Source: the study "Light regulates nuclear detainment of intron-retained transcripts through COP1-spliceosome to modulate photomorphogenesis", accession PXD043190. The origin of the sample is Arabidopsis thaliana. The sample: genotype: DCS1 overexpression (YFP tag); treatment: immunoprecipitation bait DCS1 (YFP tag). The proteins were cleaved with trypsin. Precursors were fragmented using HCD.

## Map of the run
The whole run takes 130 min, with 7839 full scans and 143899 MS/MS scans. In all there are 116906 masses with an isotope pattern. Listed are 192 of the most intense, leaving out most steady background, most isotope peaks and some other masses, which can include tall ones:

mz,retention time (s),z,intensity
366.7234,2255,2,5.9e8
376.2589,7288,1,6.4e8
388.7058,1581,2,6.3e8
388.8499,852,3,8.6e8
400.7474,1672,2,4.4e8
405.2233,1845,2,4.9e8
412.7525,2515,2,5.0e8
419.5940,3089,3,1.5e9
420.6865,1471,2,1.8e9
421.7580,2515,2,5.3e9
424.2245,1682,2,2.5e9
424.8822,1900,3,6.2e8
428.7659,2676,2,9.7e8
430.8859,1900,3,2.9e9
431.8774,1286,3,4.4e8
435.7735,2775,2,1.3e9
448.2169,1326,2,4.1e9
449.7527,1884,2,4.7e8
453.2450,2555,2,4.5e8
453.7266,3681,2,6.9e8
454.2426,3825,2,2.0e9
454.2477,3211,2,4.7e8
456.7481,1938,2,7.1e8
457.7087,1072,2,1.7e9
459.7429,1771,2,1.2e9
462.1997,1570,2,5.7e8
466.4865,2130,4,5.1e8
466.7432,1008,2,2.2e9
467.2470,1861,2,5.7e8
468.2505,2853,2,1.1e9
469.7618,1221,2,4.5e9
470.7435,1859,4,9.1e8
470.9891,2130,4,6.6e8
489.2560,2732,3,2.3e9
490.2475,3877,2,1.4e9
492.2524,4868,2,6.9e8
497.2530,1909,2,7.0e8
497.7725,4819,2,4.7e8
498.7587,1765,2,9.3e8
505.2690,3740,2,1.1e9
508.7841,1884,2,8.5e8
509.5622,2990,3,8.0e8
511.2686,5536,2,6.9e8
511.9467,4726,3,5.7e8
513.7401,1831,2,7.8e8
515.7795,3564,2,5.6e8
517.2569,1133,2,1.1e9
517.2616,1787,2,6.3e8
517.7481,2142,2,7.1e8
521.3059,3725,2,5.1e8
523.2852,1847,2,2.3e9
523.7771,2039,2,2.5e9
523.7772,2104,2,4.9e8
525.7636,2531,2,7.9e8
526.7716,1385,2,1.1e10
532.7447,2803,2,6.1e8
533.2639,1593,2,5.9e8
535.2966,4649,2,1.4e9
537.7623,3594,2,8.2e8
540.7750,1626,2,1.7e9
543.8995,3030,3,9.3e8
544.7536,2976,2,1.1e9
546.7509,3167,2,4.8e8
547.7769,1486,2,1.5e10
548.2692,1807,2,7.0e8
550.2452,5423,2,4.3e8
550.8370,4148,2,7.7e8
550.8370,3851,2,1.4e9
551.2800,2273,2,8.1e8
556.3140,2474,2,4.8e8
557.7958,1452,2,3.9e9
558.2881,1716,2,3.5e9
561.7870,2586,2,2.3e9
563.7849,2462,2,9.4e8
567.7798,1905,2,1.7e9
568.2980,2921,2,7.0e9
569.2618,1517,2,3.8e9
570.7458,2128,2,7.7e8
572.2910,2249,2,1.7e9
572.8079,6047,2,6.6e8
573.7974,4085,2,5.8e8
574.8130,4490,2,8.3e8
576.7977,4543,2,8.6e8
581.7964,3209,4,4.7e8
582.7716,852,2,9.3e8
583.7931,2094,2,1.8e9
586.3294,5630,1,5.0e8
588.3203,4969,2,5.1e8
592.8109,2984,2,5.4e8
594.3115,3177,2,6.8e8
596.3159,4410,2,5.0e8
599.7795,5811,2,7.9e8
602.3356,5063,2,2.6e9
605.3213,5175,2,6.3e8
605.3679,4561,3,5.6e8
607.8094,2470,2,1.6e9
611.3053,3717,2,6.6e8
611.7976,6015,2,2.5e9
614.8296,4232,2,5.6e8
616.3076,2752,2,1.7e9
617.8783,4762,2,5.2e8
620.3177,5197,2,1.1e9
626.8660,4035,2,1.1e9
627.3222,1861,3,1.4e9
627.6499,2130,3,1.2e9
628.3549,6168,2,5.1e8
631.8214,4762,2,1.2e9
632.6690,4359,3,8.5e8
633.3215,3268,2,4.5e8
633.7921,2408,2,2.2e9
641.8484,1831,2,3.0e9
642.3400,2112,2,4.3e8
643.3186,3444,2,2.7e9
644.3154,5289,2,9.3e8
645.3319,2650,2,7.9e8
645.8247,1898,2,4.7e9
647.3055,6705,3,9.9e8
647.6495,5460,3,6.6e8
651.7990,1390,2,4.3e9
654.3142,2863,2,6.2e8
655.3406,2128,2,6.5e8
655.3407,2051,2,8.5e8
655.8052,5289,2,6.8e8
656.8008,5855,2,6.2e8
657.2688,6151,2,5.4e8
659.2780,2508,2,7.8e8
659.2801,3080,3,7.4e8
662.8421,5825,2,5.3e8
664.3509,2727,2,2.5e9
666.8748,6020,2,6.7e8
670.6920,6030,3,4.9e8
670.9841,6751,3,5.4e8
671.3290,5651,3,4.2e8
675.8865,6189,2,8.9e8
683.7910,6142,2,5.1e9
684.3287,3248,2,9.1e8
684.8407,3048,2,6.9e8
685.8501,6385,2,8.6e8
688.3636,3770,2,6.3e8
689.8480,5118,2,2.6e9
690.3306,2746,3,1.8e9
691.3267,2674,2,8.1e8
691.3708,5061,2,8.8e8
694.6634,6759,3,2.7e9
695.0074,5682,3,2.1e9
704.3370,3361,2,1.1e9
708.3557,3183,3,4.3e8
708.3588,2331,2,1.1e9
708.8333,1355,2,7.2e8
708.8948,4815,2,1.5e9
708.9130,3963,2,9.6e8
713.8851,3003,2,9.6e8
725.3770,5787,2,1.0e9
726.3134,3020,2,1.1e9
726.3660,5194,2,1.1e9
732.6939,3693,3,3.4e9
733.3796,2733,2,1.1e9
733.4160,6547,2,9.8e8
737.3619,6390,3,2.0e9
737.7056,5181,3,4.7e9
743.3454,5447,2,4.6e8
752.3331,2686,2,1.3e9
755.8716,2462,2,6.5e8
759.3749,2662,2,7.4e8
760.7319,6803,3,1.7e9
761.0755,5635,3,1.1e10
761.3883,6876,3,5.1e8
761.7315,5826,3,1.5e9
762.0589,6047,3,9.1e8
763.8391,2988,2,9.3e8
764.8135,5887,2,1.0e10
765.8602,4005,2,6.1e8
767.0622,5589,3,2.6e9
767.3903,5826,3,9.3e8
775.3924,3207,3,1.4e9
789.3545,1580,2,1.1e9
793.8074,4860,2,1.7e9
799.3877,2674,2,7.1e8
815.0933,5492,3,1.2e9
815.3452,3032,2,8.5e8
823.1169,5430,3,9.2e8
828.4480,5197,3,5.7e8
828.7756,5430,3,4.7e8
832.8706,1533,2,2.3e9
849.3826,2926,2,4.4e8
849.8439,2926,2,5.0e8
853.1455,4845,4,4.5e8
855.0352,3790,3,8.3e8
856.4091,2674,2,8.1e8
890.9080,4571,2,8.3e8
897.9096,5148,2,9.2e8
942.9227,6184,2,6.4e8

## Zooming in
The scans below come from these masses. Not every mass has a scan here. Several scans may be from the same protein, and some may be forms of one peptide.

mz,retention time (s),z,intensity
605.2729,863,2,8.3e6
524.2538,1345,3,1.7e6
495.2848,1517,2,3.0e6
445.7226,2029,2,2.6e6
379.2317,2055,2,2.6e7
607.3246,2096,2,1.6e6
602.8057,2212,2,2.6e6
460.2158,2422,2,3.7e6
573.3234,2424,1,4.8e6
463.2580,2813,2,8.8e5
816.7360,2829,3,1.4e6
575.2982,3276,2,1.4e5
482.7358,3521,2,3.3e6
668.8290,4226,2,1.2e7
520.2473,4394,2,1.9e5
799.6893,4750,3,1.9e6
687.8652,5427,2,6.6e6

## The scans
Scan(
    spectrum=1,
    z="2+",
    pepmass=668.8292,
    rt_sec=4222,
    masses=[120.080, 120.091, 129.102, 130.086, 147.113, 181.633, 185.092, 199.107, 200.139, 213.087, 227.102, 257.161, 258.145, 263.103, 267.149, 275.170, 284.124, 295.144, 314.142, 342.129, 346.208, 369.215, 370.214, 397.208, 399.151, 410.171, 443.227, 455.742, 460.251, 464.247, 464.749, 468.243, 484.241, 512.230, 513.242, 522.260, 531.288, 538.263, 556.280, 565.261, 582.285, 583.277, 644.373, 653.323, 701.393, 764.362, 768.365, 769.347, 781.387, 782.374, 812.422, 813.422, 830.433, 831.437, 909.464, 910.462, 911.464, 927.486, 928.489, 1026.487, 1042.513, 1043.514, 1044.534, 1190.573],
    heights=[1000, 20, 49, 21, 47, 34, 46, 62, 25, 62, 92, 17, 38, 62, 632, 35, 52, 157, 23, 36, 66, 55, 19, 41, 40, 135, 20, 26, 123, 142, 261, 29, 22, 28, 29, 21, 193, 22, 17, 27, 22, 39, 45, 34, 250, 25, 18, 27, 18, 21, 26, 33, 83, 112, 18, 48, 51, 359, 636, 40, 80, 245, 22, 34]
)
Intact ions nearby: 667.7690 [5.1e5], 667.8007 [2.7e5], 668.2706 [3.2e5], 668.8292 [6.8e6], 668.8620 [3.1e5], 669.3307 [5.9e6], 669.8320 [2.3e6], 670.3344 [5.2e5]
Putative peptide: FFDPEGIANAQK
Reliability: 99%
Source protein: hypothetical protein (AT9943_LOCUS2847, A0A7G2DZ50)
Fragment ions: y1 at 147.113, y2 at 275.170, y3 at 346.208, y4 at 460.251, y5 at 531.288, y6 at 644.373, y7 at 701.393, y8 at 830.433, y9 at 927.486, y9²⁺ at 464.247, y10 at 1042.513, b2 at 295.144, b3 at 410.171, y1-H2O at 129.102, y1-NH3 at 130.086, y2-H2O at 257.161, y2-NH3 at 258.145, y4-NH3 at 443.227, y8-H2O at 812.422, y9-NH3 at 910.462, y10-NH3²⁺ at 513.242, a2 at 267.149, internal-DP-CO at 185.092, internal-PE-CO at 199.107, internal-DP at 213.087, internal-PE at 227.102, internal-FD at 263.103, internal-PEG at 284.124, internal-DPE at 342.129, internal-PEGI at 397.208, internal-DPEG at 399.151, internal-PEGIA at 468.243, internal-PEGIAN at 582.285, immonium F at 120.080, y9-NH3 M+1 at 911.464

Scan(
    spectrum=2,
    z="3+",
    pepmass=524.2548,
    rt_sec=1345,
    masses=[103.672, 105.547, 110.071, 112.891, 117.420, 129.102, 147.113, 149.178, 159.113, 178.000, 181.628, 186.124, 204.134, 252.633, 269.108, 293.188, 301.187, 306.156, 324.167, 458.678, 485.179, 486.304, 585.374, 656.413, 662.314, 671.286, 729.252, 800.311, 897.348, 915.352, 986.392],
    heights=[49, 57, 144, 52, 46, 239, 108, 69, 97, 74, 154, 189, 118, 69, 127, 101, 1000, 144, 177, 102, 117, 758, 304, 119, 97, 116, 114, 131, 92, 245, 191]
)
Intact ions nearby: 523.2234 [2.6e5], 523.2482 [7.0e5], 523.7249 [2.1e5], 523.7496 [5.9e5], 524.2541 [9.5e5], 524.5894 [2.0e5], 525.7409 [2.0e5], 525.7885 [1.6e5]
Putative peptide: SVHMTDEDAVGKPGK
Reliability: 99%
Source protein: Protein TRIGALACTOSYLDIACYLGLYCEROL 3, chloroplastic (TGD3, Q9AT00)
Fragment ions: y1 at 147.113, y2 at 204.134, y3 at 301.187, y5 at 486.304, y6 at 585.374, y6²⁺ at 293.188, y7 at 656.413, b3 at 324.167, b6 at 671.286, b8 at 915.352, b9 at 986.392, y1-H2O at 129.102, y2-H2O at 186.124, b3-H2O at 306.156, b8-H2O at 897.348, a2 at 159.113, internal-HM at 269.108, internal-HMTD at 485.179, immonium H at 110.071

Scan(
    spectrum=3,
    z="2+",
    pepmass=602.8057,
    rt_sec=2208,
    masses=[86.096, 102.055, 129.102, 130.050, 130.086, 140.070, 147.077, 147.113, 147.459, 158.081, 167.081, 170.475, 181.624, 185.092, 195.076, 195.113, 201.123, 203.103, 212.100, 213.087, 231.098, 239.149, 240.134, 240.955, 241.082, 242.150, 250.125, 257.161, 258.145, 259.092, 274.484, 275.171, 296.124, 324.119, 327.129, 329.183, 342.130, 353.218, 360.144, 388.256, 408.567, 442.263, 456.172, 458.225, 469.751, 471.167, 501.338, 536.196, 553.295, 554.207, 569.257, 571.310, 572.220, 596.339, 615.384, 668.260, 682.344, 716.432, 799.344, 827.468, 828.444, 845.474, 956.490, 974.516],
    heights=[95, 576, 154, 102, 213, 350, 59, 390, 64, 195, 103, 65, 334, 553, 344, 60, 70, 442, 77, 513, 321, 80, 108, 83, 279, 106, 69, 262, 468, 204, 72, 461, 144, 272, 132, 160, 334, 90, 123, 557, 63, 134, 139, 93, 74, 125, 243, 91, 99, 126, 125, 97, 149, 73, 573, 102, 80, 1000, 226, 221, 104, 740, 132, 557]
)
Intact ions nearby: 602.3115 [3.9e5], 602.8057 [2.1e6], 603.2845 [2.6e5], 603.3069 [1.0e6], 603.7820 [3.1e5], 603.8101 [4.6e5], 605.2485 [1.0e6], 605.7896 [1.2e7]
Putative peptide: ETEETNLLQK
Reliability: 99%
Source protein: Vacuolar protein sorting-associated protein 53 A (VPS53, Q0WQF4)
Fragment ions: y1 at 147.113, y2 at 275.171, y3 at 388.256, y4 at 501.338, y5 at 615.384, y6 at 716.432, y7 at 845.474, y8 at 974.516, b2 at 231.098, b3 at 360.144, y1-H2O at 129.102, y1-NH3 at 130.086, y2-H2O at 257.161, y2-NH3 at 258.145, y7-H2O at 827.468, y7-NH3 at 828.444, b2-H2O at 213.087, b3-H2O at 342.130, b5-H2O at 572.220, b7-H2O at 799.344, a1 at 102.055, a2 at 203.103, internal-EE-H2O at 241.082, internal-LQ at 242.150, internal-EE at 259.092, internal-TNL at 329.183, internal-TNLL at 442.263, internal-ETNL at 458.225, immonium L/I at 86.096

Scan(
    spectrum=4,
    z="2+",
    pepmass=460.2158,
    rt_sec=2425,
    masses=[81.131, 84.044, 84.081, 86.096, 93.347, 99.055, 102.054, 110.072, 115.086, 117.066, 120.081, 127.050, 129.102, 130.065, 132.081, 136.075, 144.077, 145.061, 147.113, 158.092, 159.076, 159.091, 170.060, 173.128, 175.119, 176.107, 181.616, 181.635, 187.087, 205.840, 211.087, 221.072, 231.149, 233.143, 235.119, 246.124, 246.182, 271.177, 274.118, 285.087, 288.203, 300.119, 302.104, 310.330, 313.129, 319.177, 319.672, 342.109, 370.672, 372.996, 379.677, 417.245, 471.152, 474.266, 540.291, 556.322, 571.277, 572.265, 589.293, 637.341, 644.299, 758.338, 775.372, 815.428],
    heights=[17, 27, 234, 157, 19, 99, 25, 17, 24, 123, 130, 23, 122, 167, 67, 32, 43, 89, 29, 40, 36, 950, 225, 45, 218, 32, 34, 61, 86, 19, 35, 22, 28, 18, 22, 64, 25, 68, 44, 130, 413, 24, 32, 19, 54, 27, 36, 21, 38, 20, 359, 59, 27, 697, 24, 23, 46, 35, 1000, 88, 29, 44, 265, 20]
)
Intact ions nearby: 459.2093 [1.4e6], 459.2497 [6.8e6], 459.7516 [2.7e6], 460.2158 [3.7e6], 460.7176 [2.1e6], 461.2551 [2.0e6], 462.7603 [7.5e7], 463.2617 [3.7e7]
Putative peptide: GSWDGELR
Reliability: 99%
Source protein: Small ribosomal subunit protein RACK1z (RACK1A, O24456) (or a close relative)
Fragment ions: y1 at 175.119, y2 at 288.203, y3 at 417.245, y4 at 474.266, y5 at 589.293, y6 at 775.372, b2 at 145.061, y1-NH3 at 158.092, y2-NH3 at 271.177, y5-H2O at 571.277, y5-NH3 at 572.265, y6-NH3²⁺ at 379.677, b2-H2O at 127.050, b3-H2O at 313.129, a2 at 117.066, internal-SW-CO at 246.124, internal-SW at 274.118, immonium E-H2O at 84.044, immonium L/I at 86.096, immonium E at 102.054, immonium W at 159.091

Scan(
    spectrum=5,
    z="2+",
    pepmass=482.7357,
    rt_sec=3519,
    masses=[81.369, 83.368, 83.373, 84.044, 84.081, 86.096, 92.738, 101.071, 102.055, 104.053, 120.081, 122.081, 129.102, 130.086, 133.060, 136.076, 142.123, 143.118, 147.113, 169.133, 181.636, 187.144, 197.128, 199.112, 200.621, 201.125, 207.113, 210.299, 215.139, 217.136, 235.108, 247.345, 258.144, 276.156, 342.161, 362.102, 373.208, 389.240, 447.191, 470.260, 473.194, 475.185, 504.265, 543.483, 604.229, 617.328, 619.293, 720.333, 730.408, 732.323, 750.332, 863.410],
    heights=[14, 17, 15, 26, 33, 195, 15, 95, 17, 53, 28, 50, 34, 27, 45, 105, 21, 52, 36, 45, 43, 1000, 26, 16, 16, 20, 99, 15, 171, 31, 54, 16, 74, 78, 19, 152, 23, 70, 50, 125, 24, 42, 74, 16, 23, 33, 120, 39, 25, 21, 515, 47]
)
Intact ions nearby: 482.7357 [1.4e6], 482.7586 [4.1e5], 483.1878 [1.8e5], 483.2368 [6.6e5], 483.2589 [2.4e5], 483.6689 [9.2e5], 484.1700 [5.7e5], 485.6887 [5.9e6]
Putative peptide: TLMDDLEK
Reliability: 99%
Source protein: Vacuolar protein sorting-associated protein 53 A (VPS53, Q0WQF4)
Fragment ions: y1 at 147.113, y2 at 276.156, y3 at 389.240, y4 at 504.265, y5 at 619.293, y6 at 750.332, y7 at 863.410, b2 at 215.139, y1-H2O at 129.102, y1-NH3 at 130.086, y2-H2O at 258.144, y6-H2O at 732.323, b2-H2O at 197.128, a2 at 187.144, internal-MDD at 362.102, internal-LMDD at 475.185, immonium E-H2O at 84.044, immonium K-NH3 at 84.081, immonium L/I at 86.096, immonium E at 102.055, immonium M at 104.053

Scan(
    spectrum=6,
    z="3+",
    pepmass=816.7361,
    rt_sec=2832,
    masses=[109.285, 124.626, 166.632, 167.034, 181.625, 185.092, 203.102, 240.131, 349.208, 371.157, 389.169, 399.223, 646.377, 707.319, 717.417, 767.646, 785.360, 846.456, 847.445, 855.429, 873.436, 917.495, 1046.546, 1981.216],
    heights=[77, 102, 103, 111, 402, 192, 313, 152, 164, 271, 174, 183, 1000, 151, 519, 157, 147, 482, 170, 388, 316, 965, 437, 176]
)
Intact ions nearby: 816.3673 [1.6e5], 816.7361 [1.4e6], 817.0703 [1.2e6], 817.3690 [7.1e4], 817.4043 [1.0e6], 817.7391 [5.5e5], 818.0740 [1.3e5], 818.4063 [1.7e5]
Putative peptide: ETSAVEKQPETTTEAEAPSLTTK
Reliability: 90%
Source protein: AT3G11930 protein (At3g11930, B9DG73)
Fragment ions: y3 at 349.208, y6 at 646.377, y7 at 717.417, y8 at 846.456, y9 at 917.495, y10 at 1046.546, b4 at 389.169, b8 at 873.436, b4-H2O at 371.157, b8-H2O at 855.429, a2 at 203.102, internal-PS at 185.092, internal-PSLT at 399.223

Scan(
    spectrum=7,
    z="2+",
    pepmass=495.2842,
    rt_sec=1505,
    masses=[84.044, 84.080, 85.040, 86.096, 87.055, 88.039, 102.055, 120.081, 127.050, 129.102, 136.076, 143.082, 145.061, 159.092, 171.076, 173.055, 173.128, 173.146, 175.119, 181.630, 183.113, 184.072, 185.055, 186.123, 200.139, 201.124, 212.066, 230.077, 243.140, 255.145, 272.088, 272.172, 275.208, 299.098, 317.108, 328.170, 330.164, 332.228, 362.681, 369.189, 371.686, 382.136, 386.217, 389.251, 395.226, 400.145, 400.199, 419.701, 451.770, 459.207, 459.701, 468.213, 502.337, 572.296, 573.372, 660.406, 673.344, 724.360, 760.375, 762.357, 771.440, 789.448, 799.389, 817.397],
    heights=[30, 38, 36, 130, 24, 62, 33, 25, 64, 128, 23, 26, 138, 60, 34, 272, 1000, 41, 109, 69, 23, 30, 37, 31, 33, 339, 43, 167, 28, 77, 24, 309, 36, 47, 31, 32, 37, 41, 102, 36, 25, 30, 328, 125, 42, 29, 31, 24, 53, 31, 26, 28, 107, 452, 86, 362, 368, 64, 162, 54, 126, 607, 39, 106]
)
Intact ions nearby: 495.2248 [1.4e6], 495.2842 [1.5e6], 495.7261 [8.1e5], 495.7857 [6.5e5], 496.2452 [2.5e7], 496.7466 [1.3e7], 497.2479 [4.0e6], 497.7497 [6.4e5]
Putative peptide: SLESALGGKK
Reliability: 99%
Source protein: Sulfate adenylyltransferase subunit (AN1_LOCUS22814, A0A654G2Q8)
Fragment ions: y2 at 275.208, y3 at 332.228, y4 at 389.251, y5 at 502.337, y6 at 573.372, y7 at 660.406, y8 at 789.448, y8²⁺ at 395.226, y9²⁺ at 451.770, b2 at 201.124, b3 at 330.164, y1-H2O at 129.102, y8-H2O at 771.440, b2-H2O at 183.113, a2 at 173.128, internal-GK at 186.123, immonium E-H2O at 84.044, immonium K-NH3 at 84.080, immonium L/I at 86.096, immonium E at 102.055
Further peaks fit a co-eluting peptide: DGGSTWNPR, charge 2, m/z 495.23; its peaks: b2 at 173.055, y1 at 175.119, b3 at 230.077, y2 at 272.172, b4 at 317.108, y3 at 386.217, y4 at 572.296, y5 at 673.344, y6 at 760.375, y7 at 817.397

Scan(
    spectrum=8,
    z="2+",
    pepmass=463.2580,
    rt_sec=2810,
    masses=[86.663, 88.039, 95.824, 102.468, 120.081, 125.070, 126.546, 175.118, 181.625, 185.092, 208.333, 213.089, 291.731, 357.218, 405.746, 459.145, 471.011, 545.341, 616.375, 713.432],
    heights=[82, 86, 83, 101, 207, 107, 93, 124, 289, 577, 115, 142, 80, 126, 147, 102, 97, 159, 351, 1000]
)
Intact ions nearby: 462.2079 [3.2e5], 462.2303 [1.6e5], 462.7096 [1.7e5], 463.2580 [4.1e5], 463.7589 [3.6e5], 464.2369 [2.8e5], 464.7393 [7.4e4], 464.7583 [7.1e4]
Putative peptide: DPPAGISIR
Reliability: 99%
Source protein: Cytochrome c1 1, heme protein, mitochondrial (CYC1-1, Q9LK29) (or a close relative)
Fragment ions: y1 at 175.118, y5 at 545.341, y6 at 616.375, y7 at 713.432, y7²⁺ at 357.218, y8²⁺ at 405.746, b2 at 213.089, a1 at 88.039, a2 at 185.092

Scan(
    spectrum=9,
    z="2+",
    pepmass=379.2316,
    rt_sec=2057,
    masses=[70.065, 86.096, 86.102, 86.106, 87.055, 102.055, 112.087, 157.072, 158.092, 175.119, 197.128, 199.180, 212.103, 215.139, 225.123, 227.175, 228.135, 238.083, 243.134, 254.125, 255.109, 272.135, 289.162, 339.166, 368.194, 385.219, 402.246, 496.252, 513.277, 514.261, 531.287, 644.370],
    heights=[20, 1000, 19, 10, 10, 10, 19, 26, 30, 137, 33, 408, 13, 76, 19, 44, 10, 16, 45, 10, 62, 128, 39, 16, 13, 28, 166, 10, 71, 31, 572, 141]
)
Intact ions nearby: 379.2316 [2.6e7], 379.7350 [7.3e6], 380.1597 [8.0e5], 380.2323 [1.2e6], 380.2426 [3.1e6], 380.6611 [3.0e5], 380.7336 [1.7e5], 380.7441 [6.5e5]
Putative peptide: IIEIGGR
Reliability: 85%
Competing matches: IIEGVAR (prob. 5%)
Another sequence also explains some of the peaks.
Source protein: Mitotic checkpoint serine/threonine-protein kinase BUB1 (BUB1, F4IVI0)
Fragment ions (top candidate): y1 at 175.119, y3 at 289.162, y4 at 402.246, y5 at 531.287, y6 at 644.370, b2 at 227.175, y1-NH3 at 158.092, y3-NH3 at 272.135, y4-NH3 at 385.219, y5-H2O at 513.277, y5-NH3 at 514.261, a2 at 199.180, internal-IE-CO at 215.139, internal-IE-H2O at 225.123, internal-IGG at 228.135, internal-IE at 243.134, immonium L/I at 86.096, immonium E at 102.055, immonium R-NH3 at 112.087

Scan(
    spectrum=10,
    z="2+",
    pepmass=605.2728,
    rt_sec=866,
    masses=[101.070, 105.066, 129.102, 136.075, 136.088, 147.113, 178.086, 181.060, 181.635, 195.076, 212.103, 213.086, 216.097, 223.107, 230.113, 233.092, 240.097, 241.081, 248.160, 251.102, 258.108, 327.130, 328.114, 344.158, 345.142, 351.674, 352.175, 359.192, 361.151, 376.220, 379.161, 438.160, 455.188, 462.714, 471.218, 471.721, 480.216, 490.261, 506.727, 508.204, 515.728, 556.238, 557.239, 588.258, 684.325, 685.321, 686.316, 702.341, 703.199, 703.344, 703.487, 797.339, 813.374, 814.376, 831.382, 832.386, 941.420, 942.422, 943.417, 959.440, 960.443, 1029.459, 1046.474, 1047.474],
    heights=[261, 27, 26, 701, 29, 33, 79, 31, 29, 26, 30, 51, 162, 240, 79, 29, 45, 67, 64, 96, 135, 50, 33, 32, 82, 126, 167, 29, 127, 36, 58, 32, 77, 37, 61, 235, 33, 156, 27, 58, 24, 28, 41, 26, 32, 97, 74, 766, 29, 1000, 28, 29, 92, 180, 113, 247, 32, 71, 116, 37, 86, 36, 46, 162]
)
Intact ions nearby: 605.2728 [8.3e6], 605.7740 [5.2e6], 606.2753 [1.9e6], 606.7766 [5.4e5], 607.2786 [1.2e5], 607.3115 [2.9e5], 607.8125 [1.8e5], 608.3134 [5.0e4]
Putative peptide: YSQEPDNQTK
Reliability: 99%
Source protein: Large ribosomal subunit protein uL22y (RPL17B, P51413)
Fragment ions: y1 at 147.113, y2 at 248.160, y3 at 376.220, y4 at 490.261, y6 at 702.341, y6²⁺ at 351.674, y7 at 831.382, y8 at 959.440, y9 at 1046.474, b2 at 251.102, b3 at 379.161, b4 at 508.204, y1-H2O at 129.102, y3-NH3 at 359.192, y5-NH3 at 588.258, y6-H2O at 684.325, y7-H2O at 813.374, y8-NH3 at 942.422, y8-H2O²⁺ at 471.218, b2-H2O at 233.092, b3-H2O at 361.151, a2 at 223.107, internal-QT-H2O at 212.103, internal-PD at 213.086, internal-SQ at 216.097, internal-QT at 230.113, internal-QE-H2O at 240.097, internal-QE at 258.108, internal-PDN at 327.130, internal-NQT at 344.158, internal-SQE at 345.142, internal-PDNQ at 455.188, internal-PDNQT at 556.238, immonium Q at 101.070, immonium Y at 136.075

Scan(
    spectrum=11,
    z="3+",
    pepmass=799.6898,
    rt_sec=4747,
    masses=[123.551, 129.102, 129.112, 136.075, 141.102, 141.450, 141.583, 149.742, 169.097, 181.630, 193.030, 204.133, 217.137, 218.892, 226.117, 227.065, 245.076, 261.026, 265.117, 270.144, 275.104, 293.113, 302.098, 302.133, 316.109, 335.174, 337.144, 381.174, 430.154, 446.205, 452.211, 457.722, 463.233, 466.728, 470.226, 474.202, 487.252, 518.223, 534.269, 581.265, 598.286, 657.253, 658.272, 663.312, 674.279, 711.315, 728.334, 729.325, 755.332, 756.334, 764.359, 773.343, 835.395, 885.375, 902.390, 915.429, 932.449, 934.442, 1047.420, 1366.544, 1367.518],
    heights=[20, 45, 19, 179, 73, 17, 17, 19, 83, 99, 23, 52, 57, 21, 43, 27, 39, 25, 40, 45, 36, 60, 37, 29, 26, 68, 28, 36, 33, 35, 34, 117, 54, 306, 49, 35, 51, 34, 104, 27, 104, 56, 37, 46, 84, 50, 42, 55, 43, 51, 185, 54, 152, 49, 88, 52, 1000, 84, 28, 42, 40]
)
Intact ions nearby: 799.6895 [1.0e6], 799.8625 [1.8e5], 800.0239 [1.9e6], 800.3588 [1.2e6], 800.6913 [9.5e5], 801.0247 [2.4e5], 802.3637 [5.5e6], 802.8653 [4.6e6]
Putative peptide: MLNDEAVEYEDGVPATEAQMGK
Reliability: 99%
Source protein: Cytochrome c1 1, heme protein, mitochondrial (CYC1-1, Q9LK29)
Fragment ions: y2 at 204.133, y3 at 335.174, y4 at 463.233, y5 at 534.269, y6 at 663.312, y7 at 764.359, y8 at 835.395, y9 at 932.449, y9²⁺ at 466.728, b4 at 474.202, b6 at 674.279, b7 at 773.343, b8 at 902.390, b12 at 1366.544, y1-H2O at 129.102, y4-NH3 at 446.205, y9-NH3 at 915.429, y9-H2O²⁺ at 457.722, b6-NH3 at 657.253, b7-H2O at 755.332, a2 at 217.137, internal-PA-CO at 141.102, internal-PA at 169.097, internal-DE-H2O at 227.065, internal-DE at 245.076, internal-EY-CO at 265.117, internal-PAT at 270.144, internal-EY-H2O at 275.104, internal-EY at 293.113, internal-EDG at 302.098, internal-ATE at 302.133, internal-NDEA at 430.154, internal-PATEA at 470.226, internal-PATEAQ at 598.286, immonium Y at 136.075

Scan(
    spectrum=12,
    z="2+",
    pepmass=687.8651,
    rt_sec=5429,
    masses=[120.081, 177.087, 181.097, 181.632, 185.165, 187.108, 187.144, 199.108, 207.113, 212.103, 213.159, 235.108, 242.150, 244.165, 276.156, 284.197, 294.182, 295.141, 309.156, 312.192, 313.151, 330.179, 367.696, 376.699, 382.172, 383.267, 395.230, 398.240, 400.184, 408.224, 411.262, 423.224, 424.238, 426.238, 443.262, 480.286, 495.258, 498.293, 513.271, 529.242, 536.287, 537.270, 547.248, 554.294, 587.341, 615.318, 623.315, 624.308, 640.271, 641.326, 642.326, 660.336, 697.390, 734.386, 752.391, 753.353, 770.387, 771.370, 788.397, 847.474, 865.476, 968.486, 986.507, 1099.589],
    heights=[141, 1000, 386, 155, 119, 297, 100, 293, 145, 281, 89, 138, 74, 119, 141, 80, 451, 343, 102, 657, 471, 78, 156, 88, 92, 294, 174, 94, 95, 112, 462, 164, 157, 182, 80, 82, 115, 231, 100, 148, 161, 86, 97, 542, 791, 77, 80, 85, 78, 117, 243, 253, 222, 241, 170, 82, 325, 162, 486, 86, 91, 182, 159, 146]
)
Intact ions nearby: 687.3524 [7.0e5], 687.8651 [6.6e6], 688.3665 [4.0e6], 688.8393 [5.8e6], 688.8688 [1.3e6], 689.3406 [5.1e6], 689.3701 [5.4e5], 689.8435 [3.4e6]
Putative peptide: FSPNTLQPTIVSA
Reliability: 99%
Source protein: Small ribosomal subunit protein RACK1z (RACK1A, O24456)
Fragment ions: y2 at 177.087, y3 at 276.156, y6 at 587.341, b2 at 235.108, b5 at 547.248, b6 at 660.336, b7 at 788.397, b9 at 986.507, b10 at 1099.589, y7-H2O at 697.390, b5-H2O at 529.242, b6-H2O at 642.326, b7-H2O at 770.387, b7-NH3 at 771.370, b9-H2O at 968.486, a2 at 207.113, internal-PTI-H2O at 294.182, internal-PNT-H2O at 295.141, internal-PTI at 312.192, internal-PNT at 313.151, internal-SPNT at 400.184, internal-PTIV at 411.262, internal-PNTL at 426.238, internal-PTIVS at 498.293, internal-PNTLQ at 554.294, immonium F at 120.081

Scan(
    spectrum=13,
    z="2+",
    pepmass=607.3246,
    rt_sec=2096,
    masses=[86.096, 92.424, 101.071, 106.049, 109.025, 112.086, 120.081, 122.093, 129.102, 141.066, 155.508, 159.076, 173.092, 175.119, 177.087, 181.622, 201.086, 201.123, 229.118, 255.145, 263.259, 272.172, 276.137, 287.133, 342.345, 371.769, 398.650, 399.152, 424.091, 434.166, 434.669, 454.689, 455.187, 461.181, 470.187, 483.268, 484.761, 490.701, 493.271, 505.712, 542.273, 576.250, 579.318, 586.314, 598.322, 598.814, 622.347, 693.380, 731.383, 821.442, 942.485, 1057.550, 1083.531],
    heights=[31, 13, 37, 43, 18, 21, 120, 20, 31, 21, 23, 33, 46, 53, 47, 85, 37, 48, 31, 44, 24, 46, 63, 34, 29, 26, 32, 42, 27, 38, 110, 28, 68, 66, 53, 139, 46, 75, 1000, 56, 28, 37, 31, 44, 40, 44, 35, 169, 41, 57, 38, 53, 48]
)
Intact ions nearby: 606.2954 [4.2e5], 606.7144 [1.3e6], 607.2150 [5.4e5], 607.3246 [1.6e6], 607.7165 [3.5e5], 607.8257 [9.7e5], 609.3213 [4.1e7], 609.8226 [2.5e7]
Putative peptide: LDFQARPNPR
Reliability: 90%
Source protein: Dolichyl-diphosphooligosaccharide--protein glycosyltransferase subunit 1A (OST1A, Q9SFX3)
Fragment ions: y1 at 175.119, y2 at 272.172, y4 at 483.268, y8²⁺ at 493.271, b2 at 229.118, b6 at 731.383, b8 at 942.485, y2-NH3 at 255.145, y5-NH3 at 622.347, y6-NH3 at 693.380, y7-NH3 at 821.442, y8-NH3²⁺ at 484.761, y9-NH3 at 1083.531, y9-NH3²⁺ at 542.273, a2 at 201.123, p-H2O²⁺ at 598.322, p-NH3²⁺ at 598.814, internal-FQ at 276.137, immonium L/I at 86.096, immonium Q at 101.071, immonium R-NH3 at 112.086, immonium F at 120.081

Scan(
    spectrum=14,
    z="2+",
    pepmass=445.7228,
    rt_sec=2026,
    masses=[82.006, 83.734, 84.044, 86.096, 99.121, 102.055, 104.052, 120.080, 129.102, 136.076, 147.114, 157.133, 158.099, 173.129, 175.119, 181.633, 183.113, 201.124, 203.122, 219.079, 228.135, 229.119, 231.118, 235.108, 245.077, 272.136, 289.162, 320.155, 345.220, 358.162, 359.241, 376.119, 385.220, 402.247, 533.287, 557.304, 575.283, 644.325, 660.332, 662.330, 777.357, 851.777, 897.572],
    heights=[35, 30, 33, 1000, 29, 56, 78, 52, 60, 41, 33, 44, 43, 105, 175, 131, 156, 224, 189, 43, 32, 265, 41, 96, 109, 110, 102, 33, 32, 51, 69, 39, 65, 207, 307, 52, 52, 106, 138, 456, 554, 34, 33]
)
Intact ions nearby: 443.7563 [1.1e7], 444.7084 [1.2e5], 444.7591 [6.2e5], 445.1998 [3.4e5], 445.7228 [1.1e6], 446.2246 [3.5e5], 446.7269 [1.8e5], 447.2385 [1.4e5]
Putative peptide: LDEMLNR
Reliability: 99%
Source protein: Adenylate kinase 3 (ADK2, Q9FK35)
Fragment ions: y1 at 175.119, y2 at 289.162, y3 at 402.247, y4 at 533.287, y5 at 662.330, y6 at 777.357, b2 at 229.119, b3 at 358.162, y2-NH3 at 272.136, y3-NH3 at 385.220, y5-H2O at 644.325, a2 at 201.124, internal-LN at 228.135, internal-DE at 245.077, internal-DEM at 376.119, immonium E-H2O at 84.044, immonium L/I at 86.096, immonium E at 102.055, immonium M at 104.052

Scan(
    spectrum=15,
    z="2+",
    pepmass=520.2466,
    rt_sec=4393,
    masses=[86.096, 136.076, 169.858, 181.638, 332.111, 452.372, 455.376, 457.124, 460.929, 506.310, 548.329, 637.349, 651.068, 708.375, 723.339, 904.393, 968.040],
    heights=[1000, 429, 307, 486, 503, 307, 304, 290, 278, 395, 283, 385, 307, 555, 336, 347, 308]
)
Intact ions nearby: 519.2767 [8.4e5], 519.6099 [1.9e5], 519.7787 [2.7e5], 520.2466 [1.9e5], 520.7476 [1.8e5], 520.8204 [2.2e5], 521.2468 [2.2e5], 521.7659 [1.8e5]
Putative peptide: TDDAMALFR
Reliability: 90%
Source protein: Pentatricopeptide repeat-containing protein At1g79080, chloroplastic (At1g79080, A3KPF8)
Fragment ions: y4 at 506.310, y5 at 637.349, y6 at 708.375, b3 at 332.111, immonium L/I at 86.096

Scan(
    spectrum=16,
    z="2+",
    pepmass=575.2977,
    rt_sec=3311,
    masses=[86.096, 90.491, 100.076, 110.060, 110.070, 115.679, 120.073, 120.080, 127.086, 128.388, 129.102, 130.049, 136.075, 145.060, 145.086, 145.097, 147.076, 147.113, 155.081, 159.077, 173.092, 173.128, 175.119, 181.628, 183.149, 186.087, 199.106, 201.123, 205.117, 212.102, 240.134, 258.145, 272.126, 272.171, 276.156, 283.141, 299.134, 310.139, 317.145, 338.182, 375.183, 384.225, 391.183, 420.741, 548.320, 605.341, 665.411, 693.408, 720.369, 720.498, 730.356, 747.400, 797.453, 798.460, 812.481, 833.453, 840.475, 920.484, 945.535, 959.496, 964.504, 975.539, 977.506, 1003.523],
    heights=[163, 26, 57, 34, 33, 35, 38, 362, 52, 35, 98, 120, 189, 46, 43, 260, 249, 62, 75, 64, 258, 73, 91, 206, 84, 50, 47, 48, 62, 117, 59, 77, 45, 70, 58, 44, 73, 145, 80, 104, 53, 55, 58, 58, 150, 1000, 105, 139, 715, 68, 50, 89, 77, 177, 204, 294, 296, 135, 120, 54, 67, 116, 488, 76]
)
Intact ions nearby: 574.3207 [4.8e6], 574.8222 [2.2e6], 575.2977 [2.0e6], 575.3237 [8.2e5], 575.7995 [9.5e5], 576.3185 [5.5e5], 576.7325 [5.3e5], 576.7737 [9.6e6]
Putative peptide: ATGSLDGPIRY
Reliability: 99%
Source protein: Protein TRIGALACTOSYLDIACYLGLYCEROL 3, chloroplastic (TGD3, Q9AT00)
Fragment ions: y2 at 338.182, y4 at 548.320, y5 at 605.341, y6 at 720.369, y7 at 833.453, y8 at 920.484, y9 at 977.506, b2 at 173.092, b4 at 317.145, y9-H2O at 959.496, b2-H2O at 155.081, b3-H2O at 212.102, b4-H2O at 299.134, a2 at 145.097, internal-GS at 145.060, internal-TG at 159.077, internal-SL-CO at 173.128, internal-SL at 201.123, internal-GSL-H2O at 240.134, internal-GSL at 258.145, immonium L/I at 86.096, immonium Y at 136.075

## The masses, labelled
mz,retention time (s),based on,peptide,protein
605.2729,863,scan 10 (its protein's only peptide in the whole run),YSQEPDNQTK,RPL17B (rests on one peptide)
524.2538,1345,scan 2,SVHMTDEDAVGKPGK,TGD3
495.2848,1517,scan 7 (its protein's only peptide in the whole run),SLESALGGKK,Sulfate adenylyltransferase subunit (A0A654G2Q8) (rests on one peptide)
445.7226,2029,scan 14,LDEMLNR,ADK2
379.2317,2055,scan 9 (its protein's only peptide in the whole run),IIEIGGR,BUB1 (rests on one peptide)
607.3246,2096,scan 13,LDFQARPNPR,OST1A
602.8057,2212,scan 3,ETEETNLLQK,VPS53
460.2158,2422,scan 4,GSWDGELR,RACK1A (or a close relative)
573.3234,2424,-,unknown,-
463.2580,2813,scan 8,DPPAGISIR,CYC1-1 (or a close relative)
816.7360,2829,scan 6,ETSAVEKQPETTTEAEAPSLTTK,AT3G11930 protein (B9DG73)
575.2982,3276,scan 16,ATGSLDGPIRY,TGD3
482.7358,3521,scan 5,TLMDDLEK,VPS53
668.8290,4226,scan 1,FFDPEGIANAQK,hypothetical protein (A0A7G2DZ50)
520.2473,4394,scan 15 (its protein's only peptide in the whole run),TDDAMALFR,At1g79080 (rests on one peptide)
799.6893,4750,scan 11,MLNDEAVEYEDGVPATEAQMGK,CYC1-1
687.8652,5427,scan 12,FSPNTLQPTIVSA,RACK1A

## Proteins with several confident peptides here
- Scans 2 and 16: 2 peptides of Protein TRIGALACTOSYLDIACYLGLYCEROL 3, chloroplastic (TGD3, Q9AT00). These scans cover residues 271-285 and 335-345 of its 345 residues.
- Scans 3 and 5: 2 peptides of Vacuolar protein sorting-associated protein 53 A (VPS53, Q0WQF4). These scans cover residues 189-198 and 410-417 of its 828 residues.
- Scans 4 and 12: 2 peptides of Small ribosomal subunit protein RACK1z (RACK1A, O24456). These scans cover residues 81-88 and 158-170 of its 327 residues. 1 of the peptides could also come from a close relative.
- Scans 8 and 11: 2 peptides of Cytochrome c1 1, heme protein, mitochondrial (CYC1-1, Q9LK29). These scans cover residues 202-210 and 229-250 of its 307 residues. 1 of the peptides could also come from a close relative.